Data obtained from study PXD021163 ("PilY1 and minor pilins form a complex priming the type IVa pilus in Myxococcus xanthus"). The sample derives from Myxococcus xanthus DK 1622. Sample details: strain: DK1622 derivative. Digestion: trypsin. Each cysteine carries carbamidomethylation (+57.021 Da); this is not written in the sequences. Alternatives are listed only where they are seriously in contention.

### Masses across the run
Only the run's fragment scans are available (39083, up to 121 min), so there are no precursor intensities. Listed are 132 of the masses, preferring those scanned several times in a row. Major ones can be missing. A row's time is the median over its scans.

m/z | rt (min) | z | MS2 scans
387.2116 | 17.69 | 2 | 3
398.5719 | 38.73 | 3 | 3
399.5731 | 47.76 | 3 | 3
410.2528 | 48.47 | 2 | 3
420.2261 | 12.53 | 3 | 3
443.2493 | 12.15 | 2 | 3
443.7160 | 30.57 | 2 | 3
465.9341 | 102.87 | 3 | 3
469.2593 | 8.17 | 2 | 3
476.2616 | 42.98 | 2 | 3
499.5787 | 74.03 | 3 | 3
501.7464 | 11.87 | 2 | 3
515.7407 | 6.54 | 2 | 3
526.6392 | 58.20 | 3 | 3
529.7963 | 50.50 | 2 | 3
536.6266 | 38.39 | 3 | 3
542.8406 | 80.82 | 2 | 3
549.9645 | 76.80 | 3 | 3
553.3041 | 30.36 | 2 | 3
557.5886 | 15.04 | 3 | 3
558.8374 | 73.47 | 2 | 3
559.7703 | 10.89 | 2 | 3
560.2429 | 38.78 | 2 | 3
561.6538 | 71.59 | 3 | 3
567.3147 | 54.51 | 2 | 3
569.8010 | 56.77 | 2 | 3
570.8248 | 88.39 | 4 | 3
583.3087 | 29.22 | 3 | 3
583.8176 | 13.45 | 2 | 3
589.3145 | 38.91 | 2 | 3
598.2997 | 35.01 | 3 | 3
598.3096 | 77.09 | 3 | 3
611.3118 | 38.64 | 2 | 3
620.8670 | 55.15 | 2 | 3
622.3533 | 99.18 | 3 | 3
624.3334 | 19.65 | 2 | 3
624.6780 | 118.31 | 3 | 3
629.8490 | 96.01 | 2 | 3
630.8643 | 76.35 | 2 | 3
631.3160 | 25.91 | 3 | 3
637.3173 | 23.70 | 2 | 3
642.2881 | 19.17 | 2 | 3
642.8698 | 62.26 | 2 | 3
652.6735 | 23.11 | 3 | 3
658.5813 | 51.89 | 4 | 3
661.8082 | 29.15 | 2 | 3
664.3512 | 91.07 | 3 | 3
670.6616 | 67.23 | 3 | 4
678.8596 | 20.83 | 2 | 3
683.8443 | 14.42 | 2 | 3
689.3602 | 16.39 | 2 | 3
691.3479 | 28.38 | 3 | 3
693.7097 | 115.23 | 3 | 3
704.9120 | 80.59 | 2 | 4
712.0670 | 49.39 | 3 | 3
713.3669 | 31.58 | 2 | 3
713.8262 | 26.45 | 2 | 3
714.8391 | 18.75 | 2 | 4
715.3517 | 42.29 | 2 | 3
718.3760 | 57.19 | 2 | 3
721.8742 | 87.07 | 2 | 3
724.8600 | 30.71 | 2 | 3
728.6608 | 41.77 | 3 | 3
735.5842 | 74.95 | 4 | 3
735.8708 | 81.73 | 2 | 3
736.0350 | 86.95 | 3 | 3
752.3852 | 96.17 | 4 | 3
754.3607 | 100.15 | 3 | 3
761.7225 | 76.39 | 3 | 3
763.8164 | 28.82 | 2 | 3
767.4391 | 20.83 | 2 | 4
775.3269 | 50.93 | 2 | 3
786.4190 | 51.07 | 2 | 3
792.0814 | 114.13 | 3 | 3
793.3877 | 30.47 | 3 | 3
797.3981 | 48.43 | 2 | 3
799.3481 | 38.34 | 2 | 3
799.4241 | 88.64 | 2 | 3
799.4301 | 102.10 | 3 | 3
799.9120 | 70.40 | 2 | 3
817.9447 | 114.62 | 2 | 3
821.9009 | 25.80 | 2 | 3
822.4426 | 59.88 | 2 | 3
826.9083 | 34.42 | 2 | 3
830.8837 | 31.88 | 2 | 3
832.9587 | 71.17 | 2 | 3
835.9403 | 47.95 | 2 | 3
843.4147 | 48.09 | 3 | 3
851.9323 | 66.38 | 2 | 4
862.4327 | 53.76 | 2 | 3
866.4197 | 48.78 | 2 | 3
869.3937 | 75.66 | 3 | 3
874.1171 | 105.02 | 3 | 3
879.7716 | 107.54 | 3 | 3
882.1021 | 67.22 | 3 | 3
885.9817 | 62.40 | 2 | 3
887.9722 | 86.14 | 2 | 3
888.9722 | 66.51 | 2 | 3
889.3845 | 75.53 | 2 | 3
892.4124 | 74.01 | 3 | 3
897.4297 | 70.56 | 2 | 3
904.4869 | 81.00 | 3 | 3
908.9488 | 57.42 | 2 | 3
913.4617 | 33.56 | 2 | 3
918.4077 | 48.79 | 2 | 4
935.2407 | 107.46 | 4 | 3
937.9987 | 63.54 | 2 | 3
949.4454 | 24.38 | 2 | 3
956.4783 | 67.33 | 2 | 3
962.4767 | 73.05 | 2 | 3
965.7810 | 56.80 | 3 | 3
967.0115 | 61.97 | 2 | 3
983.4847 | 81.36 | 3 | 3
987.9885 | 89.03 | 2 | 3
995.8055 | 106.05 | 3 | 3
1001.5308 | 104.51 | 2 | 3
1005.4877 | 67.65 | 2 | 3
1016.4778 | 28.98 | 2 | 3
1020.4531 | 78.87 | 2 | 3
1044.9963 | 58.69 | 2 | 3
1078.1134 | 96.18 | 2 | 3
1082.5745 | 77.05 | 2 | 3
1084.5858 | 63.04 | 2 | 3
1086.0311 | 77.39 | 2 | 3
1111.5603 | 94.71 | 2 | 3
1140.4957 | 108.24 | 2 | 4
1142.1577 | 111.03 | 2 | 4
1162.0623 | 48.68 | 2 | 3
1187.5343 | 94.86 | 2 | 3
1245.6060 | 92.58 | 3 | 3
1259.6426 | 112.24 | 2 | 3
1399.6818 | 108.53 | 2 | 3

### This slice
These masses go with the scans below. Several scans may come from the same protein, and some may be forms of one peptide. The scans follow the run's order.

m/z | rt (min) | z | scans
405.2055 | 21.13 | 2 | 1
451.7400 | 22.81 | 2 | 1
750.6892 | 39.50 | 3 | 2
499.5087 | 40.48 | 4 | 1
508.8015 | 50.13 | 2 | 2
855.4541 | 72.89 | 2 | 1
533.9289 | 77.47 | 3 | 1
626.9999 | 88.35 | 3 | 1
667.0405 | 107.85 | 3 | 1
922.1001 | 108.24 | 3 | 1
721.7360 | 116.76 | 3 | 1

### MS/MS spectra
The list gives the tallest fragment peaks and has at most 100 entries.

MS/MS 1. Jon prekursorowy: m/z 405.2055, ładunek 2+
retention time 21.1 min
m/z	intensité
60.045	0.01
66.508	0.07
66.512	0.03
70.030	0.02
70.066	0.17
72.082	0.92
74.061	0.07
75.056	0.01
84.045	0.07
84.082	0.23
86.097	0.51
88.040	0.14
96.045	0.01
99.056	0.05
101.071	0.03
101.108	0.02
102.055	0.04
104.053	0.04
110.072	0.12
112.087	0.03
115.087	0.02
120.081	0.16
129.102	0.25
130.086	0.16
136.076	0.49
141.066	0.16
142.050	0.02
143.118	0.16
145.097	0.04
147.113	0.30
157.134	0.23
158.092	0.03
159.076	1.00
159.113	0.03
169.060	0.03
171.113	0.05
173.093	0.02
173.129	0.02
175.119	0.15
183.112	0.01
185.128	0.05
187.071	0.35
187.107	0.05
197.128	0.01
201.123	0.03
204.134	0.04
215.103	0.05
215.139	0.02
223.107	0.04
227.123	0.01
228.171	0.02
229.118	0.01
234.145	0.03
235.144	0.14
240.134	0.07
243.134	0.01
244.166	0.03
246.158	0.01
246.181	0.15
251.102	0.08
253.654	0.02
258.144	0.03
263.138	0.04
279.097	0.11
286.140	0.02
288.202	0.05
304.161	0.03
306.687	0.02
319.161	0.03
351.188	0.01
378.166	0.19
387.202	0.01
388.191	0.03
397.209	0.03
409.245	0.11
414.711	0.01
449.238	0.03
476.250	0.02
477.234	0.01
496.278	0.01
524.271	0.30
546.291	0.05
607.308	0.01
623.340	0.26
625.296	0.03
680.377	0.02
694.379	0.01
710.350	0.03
Annotation: {"147.113": "y1", "246.181": "y2", "409.245": "y3", "524.271": "y4", "623.340": "y5", "694.379": "y6", "187.071": "b2", "286.140": "b3", "129.102": "y1-H2O", "130.086": "y1-NH3", "228.171": "y2-H2O", "169.060": "b2-H2O", "88.040": "a1", "159.076": "a2", "258.144": "a3", "143.118": "int AV-CO", "171.113": "int AV", "187.107": "int VD-CO", "215.103": "int VD", "235.144": "int YV-CO", "251.102": "int DY-CO", "263.138": "int YV", "279.097": "int DY", "378.166": "int VDY", "477.234": "int VDYV", "72.082": "immonium V", "84.082": "immonium K-NH3", "101.108": "immonium K", "136.076": "immonium Y"}
Leading candidate: DAVDYVK, probability 99%
Source protein: Sphingosine-1-phosphate lyase (MXAN_2880, Q1D8D2)

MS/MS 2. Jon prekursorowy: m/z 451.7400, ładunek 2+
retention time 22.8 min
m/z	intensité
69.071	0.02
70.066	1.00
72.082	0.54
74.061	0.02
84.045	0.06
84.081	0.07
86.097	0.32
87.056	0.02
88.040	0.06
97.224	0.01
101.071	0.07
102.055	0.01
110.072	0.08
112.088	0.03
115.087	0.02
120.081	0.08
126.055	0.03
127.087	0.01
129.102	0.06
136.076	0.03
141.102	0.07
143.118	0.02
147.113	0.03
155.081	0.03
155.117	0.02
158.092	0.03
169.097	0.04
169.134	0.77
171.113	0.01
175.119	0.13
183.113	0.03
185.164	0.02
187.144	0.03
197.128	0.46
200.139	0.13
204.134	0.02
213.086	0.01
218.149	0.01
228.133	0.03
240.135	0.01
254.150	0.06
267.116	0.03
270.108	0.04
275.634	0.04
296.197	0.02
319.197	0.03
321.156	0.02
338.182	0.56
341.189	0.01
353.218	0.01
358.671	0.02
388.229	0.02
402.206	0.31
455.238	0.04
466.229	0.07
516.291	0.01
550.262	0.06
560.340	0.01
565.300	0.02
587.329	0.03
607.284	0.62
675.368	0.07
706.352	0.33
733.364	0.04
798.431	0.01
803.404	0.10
Annotation: {"175.119": "y1", "338.182": "y2", "550.262": "y4", "275.634": "y4++", "607.284": "y5", "706.352": "y6", "803.404": "y7", "402.206": "y7++", "197.128": "b2", "296.197": "b3", "353.218": "b4", "565.300": "b6", "158.092": "y1-NH3", "321.156": "y2-NH3", "169.134": "a2", "127.087": "int GP-CO", "155.081": "int GP", "213.086": "int PD", "254.150": "int PVG", "270.108": "int GPD", "466.229": "int PVGPD", "70.066": "immonium P", "72.082": "immonium V", "88.040": "immonium D", "112.088": "immonium R-NH3", "136.076": "immonium Y"}
Leading candidate: VPVGPDYR, probability 99%
Source protein: Sphingosine-1-phosphate lyase (MXAN_2880, Q1D8D2)

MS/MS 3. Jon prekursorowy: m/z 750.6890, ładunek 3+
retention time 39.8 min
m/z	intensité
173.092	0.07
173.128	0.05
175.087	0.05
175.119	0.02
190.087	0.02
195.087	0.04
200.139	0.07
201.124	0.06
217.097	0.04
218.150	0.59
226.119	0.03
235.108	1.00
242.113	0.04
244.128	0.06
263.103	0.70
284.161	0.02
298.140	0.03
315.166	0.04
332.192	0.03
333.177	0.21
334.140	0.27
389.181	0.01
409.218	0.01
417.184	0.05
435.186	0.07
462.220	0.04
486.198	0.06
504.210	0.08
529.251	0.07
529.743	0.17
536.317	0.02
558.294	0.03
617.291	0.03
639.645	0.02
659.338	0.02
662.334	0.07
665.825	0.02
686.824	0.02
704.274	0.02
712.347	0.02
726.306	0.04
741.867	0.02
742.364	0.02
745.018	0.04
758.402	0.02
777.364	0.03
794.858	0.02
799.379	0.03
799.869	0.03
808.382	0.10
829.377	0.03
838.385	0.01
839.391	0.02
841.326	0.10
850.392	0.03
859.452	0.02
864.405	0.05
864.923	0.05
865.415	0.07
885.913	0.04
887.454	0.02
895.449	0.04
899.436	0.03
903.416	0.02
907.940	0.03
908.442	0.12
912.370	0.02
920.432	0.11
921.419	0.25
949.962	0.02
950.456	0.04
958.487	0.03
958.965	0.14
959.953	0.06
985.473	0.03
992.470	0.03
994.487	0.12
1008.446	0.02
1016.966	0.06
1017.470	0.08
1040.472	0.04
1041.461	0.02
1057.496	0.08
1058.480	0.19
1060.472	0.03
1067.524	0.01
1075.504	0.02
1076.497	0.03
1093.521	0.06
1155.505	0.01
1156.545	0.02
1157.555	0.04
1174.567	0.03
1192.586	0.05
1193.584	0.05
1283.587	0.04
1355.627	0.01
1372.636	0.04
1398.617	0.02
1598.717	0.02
Annotation: no assignments
Leading candidate: no peptide assigned

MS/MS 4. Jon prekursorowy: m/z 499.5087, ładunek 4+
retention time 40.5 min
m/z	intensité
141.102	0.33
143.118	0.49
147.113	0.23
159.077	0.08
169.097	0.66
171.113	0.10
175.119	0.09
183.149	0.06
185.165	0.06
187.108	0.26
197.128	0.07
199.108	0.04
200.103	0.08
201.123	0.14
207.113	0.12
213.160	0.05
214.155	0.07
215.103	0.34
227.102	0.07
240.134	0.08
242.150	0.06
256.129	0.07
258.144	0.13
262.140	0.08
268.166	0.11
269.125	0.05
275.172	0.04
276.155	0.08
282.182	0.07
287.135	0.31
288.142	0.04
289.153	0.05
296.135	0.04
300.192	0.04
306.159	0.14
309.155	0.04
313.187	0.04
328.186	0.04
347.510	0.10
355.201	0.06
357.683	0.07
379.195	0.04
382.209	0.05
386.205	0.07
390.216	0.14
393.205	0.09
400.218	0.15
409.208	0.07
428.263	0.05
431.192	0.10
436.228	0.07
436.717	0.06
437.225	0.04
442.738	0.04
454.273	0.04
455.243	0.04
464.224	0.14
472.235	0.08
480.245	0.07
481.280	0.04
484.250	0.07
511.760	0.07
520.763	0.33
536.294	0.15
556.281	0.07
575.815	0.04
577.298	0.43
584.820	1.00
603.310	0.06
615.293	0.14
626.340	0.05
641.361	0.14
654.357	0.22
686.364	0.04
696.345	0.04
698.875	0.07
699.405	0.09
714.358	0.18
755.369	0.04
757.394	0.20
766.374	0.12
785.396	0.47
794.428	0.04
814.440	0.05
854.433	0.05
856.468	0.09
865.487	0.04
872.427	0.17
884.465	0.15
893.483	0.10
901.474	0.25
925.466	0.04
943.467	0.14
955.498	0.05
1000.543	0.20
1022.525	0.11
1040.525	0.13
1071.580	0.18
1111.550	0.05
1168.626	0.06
Annotation: {"147.113": "y1", "262.140": "y2", "409.208": "y3", "480.245": "y4", "577.298": "y5", "289.153": "y5++", "714.358": "y6", "357.683": "y6++", "872.427": "y8", "436.717": "y8++", "943.467": "y9", "472.235": "y9++", "1040.525": "y10", "520.763": "y10++", "347.510": "y10+++", "1111.550": "y11", "556.281": "y11++", "171.113": "b2", "428.263": "b4", "654.357": "b6", "785.396": "b7", "393.205": "b7++", "884.465": "b8", "442.738": "b8++", "955.498": "b9", "696.345": "y6-H2O", "511.760": "y10-H2O++", "143.118": "a2", "856.468": "a8", "240.134": "int APA", "256.129": "int PAS", "268.166": "int VAP", "296.135": "int SAH", "431.192": "int PAFD", "464.224": "int PASAH", "484.250": "int TRPE"}
Leading candidate: GITRPEMVAPASAHPAFDK, probability 99%
Source protein: Sphingosine-1-phosphate lyase (MXAN_2880, Q1D8D2)

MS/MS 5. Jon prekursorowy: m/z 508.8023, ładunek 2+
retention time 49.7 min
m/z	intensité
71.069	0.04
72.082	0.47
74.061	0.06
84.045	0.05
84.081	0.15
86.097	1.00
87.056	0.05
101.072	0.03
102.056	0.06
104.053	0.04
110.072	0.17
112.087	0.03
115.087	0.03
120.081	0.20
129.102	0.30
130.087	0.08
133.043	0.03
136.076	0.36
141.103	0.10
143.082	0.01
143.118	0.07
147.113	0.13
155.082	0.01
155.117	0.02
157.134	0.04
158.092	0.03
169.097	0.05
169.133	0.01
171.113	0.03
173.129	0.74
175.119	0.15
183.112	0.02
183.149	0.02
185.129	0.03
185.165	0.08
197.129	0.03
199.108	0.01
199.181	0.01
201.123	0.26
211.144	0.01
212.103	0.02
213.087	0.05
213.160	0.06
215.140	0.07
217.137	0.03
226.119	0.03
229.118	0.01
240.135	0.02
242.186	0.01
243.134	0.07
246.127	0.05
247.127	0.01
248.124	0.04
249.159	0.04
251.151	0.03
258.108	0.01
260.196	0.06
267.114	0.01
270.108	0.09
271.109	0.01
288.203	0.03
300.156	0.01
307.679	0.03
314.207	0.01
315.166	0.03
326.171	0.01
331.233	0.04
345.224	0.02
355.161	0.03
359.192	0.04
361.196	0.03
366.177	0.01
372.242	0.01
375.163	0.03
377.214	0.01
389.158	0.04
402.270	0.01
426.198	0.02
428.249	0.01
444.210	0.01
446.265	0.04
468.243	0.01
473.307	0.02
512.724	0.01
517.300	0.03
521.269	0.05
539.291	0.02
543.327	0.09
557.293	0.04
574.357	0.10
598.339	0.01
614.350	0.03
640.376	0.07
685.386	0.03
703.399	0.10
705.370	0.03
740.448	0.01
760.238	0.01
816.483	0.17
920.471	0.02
Annotation: {"147.113": "y1", "260.196": "y2", "331.233": "y3", "402.270": "y4", "473.307": "y5", "574.357": "y6", "703.399": "y7", "816.483": "y8", "201.123": "b2", "314.207": "b3", "129.102": "y1-H2O", "130.087": "y1-NH3", "242.186": "y2-H2O", "685.386": "y7-H2O", "183.112": "b2-H2O", "173.129": "a2", "315.166": "int TAAA", "74.061": "immonium T", "84.045": "immonium E-H2O", "84.081": "immonium K-NH3", "86.097": "immonium L/I", "102.056": "immonium E"}
Leading candidate: SILETAAAIK, probability 99%
Source protein: Sphingosine-1-phosphate lyase (MXAN_2880, Q1D8D2)

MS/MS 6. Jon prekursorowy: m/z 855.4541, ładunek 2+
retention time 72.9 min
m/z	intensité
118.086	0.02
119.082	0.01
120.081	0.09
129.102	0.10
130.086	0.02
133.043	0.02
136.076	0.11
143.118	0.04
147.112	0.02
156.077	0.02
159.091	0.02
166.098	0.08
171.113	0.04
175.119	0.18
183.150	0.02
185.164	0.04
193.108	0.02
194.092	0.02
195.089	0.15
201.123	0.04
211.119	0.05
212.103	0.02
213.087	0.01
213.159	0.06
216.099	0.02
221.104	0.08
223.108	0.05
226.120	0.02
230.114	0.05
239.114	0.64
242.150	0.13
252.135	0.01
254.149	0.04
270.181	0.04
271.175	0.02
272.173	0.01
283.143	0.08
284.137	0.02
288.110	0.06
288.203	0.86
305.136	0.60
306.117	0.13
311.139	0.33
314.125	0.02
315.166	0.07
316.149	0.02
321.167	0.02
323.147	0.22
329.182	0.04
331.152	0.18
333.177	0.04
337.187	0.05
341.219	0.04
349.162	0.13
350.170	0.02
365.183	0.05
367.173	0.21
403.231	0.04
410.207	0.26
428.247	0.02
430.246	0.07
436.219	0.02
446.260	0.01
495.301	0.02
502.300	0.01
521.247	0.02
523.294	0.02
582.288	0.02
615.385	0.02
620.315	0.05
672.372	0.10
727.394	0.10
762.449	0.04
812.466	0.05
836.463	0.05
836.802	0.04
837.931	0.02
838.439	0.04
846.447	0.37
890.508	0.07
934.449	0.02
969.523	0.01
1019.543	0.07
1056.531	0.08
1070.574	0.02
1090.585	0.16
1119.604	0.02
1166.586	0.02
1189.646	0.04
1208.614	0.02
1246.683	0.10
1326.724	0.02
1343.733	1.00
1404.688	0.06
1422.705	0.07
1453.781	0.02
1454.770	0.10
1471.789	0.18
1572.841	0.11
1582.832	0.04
Annotation: {"175.119": "y1", "288.203": "y2", "403.231": "y3", "502.300": "y4", "615.385": "y5", "762.449": "y6", "890.508": "y7", "1090.585": "y9", "1246.683": "y11", "1343.733": "y12", "672.372": "y12++", "1471.789": "y13", "1572.841": "y14", "239.114": "b2", "367.173": "b3", "521.247": "b5", "620.315": "b6", "1208.614": "b11", "1422.705": "b13", "271.175": "y2-NH3", "1453.781": "y13-H2O", "1454.770": "y13-NH3", "727.394": "y13-H2O++", "221.104": "b2-H2O", "349.162": "b3-H2O", "1404.688": "b13-H2O", "211.119": "a2", "846.447": "parent-H2O++", "143.118": "int VA-CO", "171.113": "int VA", "185.164": "int LV-CO", "212.103": "int TQ-H2O", "213.159": "int LV", "226.120": "int QP", "230.114": "int TQ", "254.149": "int PGV", "582.288": "int PGVAEQ", "120.081": "immonium F"}
Leading candidate: HTQPGVAEQFLVDLR, probability 99%
Source protein: Sphingosine-1-phosphate lyase (MXAN_2880, Q1D8D2)

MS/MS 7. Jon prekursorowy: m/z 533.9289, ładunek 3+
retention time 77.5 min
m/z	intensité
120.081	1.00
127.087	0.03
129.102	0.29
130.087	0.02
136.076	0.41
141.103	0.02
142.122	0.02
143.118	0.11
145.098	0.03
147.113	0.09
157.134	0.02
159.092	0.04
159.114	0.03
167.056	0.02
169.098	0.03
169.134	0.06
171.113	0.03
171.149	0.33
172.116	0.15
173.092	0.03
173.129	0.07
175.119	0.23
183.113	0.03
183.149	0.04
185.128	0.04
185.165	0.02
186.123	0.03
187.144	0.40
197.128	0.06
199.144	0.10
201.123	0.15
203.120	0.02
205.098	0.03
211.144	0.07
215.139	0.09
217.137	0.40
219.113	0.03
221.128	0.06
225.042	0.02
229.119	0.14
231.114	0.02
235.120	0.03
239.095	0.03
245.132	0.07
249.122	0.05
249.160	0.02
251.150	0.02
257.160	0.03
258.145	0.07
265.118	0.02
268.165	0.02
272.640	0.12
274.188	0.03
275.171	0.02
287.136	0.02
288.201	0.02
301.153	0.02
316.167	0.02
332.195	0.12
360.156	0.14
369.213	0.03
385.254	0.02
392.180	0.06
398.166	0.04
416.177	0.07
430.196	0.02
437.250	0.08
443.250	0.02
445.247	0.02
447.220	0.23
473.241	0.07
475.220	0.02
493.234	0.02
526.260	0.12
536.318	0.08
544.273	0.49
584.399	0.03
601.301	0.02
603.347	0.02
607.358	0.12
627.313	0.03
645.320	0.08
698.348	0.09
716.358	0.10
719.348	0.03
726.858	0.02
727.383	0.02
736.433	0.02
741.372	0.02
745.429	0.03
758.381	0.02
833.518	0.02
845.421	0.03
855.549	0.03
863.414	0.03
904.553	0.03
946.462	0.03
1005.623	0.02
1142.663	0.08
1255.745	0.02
Annotation: no assignments
Leading candidate: not identified
Some peaks fit a peptide that may have been co-isolated: VVTIETPHLHTALLAVYVR [z=4] - y1 175.119, b2 199.144, y2 274.188, y3 437.250, y4 536.318, y5 607.358, y10 1142.663, y11 1255.745

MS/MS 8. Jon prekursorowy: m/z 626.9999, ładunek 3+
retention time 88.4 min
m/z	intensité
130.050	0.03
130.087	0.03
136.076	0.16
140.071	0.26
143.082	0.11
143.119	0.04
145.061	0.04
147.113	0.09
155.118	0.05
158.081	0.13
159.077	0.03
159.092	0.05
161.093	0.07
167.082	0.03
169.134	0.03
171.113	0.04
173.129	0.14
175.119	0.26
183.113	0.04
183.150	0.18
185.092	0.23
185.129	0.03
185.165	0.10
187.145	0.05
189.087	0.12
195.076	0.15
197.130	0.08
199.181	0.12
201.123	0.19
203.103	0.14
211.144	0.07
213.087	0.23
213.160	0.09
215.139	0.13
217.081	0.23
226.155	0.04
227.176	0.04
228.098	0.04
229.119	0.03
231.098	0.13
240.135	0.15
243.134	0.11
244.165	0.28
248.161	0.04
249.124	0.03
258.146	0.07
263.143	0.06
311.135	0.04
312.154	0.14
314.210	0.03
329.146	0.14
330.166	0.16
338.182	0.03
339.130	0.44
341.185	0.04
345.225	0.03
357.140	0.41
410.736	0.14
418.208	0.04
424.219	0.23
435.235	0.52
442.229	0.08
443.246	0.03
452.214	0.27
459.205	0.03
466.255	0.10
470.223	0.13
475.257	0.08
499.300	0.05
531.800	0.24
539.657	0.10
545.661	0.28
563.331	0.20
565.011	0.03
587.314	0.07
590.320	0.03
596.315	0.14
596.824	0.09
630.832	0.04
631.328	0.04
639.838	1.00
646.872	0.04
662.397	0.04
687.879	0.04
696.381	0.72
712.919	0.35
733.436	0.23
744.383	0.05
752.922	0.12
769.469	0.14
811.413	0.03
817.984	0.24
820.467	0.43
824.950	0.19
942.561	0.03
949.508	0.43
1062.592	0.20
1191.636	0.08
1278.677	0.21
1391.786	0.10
Annotation: {"175.119": "y1", "338.182": "y2", "435.235": "y3", "563.331": "y4", "733.436": "y6", "820.467": "y7", "410.736": "y7++", "949.508": "y8", "475.257": "y8++", "1062.592": "y9", "531.800": "y9++", "1191.636": "y10", "596.315": "y10++", "1278.677": "y11", "639.838": "y11++", "696.381": "y12++", "752.922": "y13++", "824.950": "y15++", "231.098": "b2", "418.208": "y3-NH3", "466.255": "y8-H2O++", "587.314": "y10-H2O++", "630.832": "y11-H2O++", "631.328": "y11-NH3++", "213.087": "b2-H2O", "357.140": "b4-H2O", "470.223": "b5-H2O", "203.103": "a2", "143.119": "int GL-CO", "145.061": "int GS", "159.077": "int TG", "171.113": "int GL", "173.129": "int SL-CO", "183.113": "int SL-H2O", "189.087": "int SE-CO", "199.181": "int LL-CO", "201.123": "int SL", "215.139": "int EL-CO", "217.081": "int SE", "226.155": "int KP", "227.176": "int LL", "240.135": "int GSL-H2O", "243.134": "int EL", "258.146": "int GSL", "312.154": "int LSE-H2O", "314.210": "int SLL", "330.166": "int LSE", "443.246": "int LLSE", "459.205": "int SELE", "136.076": "immonium Y"}
Leading candidate: ETGSLLSELESGLKPYR, probability 99%
Source protein: Sphingosine-1-phosphate lyase (MXAN_2880, Q1D8D2)

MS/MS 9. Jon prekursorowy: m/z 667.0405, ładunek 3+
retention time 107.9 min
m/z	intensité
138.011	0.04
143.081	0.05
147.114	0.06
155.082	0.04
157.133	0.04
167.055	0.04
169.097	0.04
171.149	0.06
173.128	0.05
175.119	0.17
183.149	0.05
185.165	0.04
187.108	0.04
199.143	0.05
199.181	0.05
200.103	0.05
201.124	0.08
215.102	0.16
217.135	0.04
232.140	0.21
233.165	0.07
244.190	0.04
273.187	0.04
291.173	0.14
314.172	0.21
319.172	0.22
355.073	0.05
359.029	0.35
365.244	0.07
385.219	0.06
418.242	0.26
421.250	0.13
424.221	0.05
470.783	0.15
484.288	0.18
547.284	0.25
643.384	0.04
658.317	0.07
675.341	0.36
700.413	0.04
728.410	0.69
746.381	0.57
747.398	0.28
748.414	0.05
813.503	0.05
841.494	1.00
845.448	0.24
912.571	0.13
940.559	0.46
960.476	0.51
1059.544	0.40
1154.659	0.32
Annotation: {"175.119": "y1", "232.140": "y2", "319.172": "y3", "418.242": "y4", "547.284": "y5", "675.341": "y6", "746.381": "y7", "845.448": "y8", "960.476": "y9", "1059.544": "y10", "385.219": "b3", "484.288": "b4", "291.173": "b5++", "728.410": "b6", "841.494": "b7", "421.250": "b7++", "940.559": "b8", "470.783": "b8++", "1154.659": "b10", "658.317": "y6-NH3", "700.413": "a6", "813.503": "a7", "912.571": "a8", "169.097": "int VS-H2O", "171.149": "int VV-CO", "187.108": "int VS", "199.143": "int VV", "200.103": "int AQ", "215.102": "int DV", "314.172": "int VVD"}
Leading candidate: RLDVPFLVVDVAQEVSGR, probability 99%
Source protein: ATP-grasp domain-containing protein (MXAN_5936, Q1CZV0)

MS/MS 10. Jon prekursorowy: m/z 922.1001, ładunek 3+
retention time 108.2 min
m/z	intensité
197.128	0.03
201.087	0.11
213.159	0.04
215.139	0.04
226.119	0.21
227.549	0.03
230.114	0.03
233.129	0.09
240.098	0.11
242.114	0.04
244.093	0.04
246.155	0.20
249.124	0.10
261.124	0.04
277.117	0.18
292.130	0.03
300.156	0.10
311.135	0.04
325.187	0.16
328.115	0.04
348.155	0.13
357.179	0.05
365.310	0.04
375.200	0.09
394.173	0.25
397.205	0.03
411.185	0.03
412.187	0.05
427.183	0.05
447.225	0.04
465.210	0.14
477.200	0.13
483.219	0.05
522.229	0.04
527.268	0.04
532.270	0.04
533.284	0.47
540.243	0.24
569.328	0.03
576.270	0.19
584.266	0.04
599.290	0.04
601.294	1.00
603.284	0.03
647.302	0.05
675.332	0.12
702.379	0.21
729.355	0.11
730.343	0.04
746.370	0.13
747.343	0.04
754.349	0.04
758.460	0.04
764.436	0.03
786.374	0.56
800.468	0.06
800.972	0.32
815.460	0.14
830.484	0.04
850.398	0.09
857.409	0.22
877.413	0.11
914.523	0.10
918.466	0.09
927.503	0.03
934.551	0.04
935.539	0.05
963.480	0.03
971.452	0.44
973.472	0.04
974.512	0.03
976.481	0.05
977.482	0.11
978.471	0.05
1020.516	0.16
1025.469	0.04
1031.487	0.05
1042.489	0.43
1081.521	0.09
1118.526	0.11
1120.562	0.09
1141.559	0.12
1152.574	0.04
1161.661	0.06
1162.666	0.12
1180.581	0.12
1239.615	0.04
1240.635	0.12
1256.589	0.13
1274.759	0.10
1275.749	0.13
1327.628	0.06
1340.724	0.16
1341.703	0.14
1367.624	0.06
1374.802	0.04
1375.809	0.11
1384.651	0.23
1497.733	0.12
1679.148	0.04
Annotation: {"246.155": "y2", "375.200": "y3", "601.294": "y5", "729.355": "y6", "786.374": "y7", "857.409": "y8", "971.452": "y9", "1042.489": "y10", "1141.559": "y11", "1256.589": "y12", "1327.628": "y13", "1384.651": "y14", "1497.733": "y15", "277.117": "b2", "348.155": "b3", "477.200": "b4", "576.270": "b5", "675.332": "b6", "746.370": "b7", "877.413": "b8", "978.471": "b9", "584.266": "y5-NH3", "1025.469": "y10-NH3", "1367.624": "y14-NH3", "1031.487": "b10-H2O", "1118.526": "b11-H2O", "249.124": "a2", "201.087": "int EA", "226.119": "int QP", "244.093": "int GAD", "300.156": "int AEV", "357.179": "int LGAD", "427.183": "int PEEA"}
Leading candidate: FEAEVVAMTASMLGADVANAGQPEEAR, probability 99%
Source protein: Sphingosine-1-phosphate lyase (MXAN_2880, Q1D8D2)

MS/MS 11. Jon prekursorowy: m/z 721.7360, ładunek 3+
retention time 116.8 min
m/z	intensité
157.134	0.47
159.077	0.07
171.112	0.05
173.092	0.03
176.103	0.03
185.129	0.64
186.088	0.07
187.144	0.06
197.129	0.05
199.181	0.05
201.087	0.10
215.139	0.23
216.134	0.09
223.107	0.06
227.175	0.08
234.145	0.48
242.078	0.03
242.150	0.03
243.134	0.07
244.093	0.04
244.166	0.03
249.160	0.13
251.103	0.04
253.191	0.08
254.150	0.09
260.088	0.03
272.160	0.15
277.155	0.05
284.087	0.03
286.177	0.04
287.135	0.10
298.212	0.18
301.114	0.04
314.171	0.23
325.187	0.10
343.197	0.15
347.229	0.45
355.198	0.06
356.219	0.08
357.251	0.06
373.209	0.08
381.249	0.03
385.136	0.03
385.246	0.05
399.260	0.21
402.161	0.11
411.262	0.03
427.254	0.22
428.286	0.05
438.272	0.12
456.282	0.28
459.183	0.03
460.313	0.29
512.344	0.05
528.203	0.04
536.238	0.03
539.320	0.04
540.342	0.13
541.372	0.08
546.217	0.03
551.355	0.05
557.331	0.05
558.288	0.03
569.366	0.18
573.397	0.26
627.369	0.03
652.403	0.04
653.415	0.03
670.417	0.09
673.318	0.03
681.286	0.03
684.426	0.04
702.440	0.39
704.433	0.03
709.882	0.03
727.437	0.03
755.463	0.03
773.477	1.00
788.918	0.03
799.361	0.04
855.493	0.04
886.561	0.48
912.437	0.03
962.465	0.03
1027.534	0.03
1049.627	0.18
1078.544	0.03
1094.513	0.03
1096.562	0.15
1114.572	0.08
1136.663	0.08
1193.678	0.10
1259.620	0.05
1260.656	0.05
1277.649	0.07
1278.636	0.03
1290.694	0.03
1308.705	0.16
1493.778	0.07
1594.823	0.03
Annotation: {"234.145": "y2", "347.229": "y3", "460.313": "y4", "573.397": "y5", "702.440": "y6", "773.477": "y7", "886.561": "y8", "1049.627": "y9", "1136.663": "y10", "1193.678": "y11", "1308.705": "y12", "1493.778": "y14", "1594.823": "y15", "185.129": "b2", "298.212": "b3", "399.260": "b4", "456.282": "b5", "569.366": "b6", "670.417": "b7", "727.437": "b8", "855.493": "b9", "1027.534": "b11", "1114.572": "b12", "216.134": "y2-H2O", "684.426": "y6-H2O", "755.463": "y7-H2O", "1290.694": "y12-H2O", "709.882": "y13-H2O++", "788.918": "y15-H2O++", "381.249": "b4-H2O", "438.272": "b5-H2O", "551.355": "b6-H2O", "652.403": "b7-H2O", "1096.562": "b12-H2O", "1259.620": "b13-H2O", "157.134": "a2", "428.286": "a5", "541.372": "a6", "159.077": "int TG", "171.112": "int GI", "173.092": "int AE-CO", "186.088": "int GQ", "187.144": "int IT-CO", "197.129": "int IT-H2O", "199.181": "int LI-CO", "201.087": "int AE", "215.139": "int IT", "223.107": "int SY-CO", "227.175": "int LI", "242.078": "int DGS-H2O", "243.134": "int EL", "244.093": "int QD", "249.160": "int YL-CO", "251.103": "int SY", "254.150": "int ITG-H2O", "260.088": "int DGS", "272.160": "int ITG", "277.155": "int YL", "287.135": "int TGQ", "301.114": "int GQD", "314.171": "int LAE", "356.219": "int ELL", "373.209": "int TGIT", "385.246": "int LITG", "402.161": "int TGQD", "427.254": "int LAEL"}
Leading candidate: ALITGITGQDGSYLAELLLSK, probability 99%
Source protein: GDP-mannose 4,6-dehydratase (gmd, Q1D1J6)

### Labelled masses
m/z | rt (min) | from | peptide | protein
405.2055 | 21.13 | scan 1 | DAVDYVK | Sphingosine-1-phosphate lyase (Q1D8D2)
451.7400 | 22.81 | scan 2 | VPVGPDYR | Sphingosine-1-phosphate lyase (Q1D8D2)
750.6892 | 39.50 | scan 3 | unlabelled | -
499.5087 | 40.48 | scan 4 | GITRPEMVAPASAHPAFDK | Sphingosine-1-phosphate lyase (Q1D8D2)
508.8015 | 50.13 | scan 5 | SILETAAAIK | Sphingosine-1-phosphate lyase (Q1D8D2)
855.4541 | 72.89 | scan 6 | HTQPGVAEQFLVDLR | Sphingosine-1-phosphate lyase (Q1D8D2)
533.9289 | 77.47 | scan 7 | unlabelled | -
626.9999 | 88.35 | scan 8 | ETGSLLSELESGLKPYR | Sphingosine-1-phosphate lyase (Q1D8D2)
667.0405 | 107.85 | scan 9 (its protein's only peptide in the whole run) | RLDVPFLVVDVAQEVSGR | ATP-grasp domain-containing protein (Q1CZV0) (rests on one peptide)
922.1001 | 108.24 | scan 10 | FEAEVVAMTASMLGADVANAGQPEEAR | Sphingosine-1-phosphate lyase (Q1D8D2)
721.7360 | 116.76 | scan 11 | ALITGITGQDGSYLAELLLSK | gmd

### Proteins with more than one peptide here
- Scans 1, 2, 4, 5, 6, 8 and 10: 7 peptides of Sphingosine-1-phosphate lyase (MXAN_2880, Q1D8D2). These scans cover residues 40-56, 134-160, 189-207, 219-226, 381-390 and 449-470 of its 509 residues.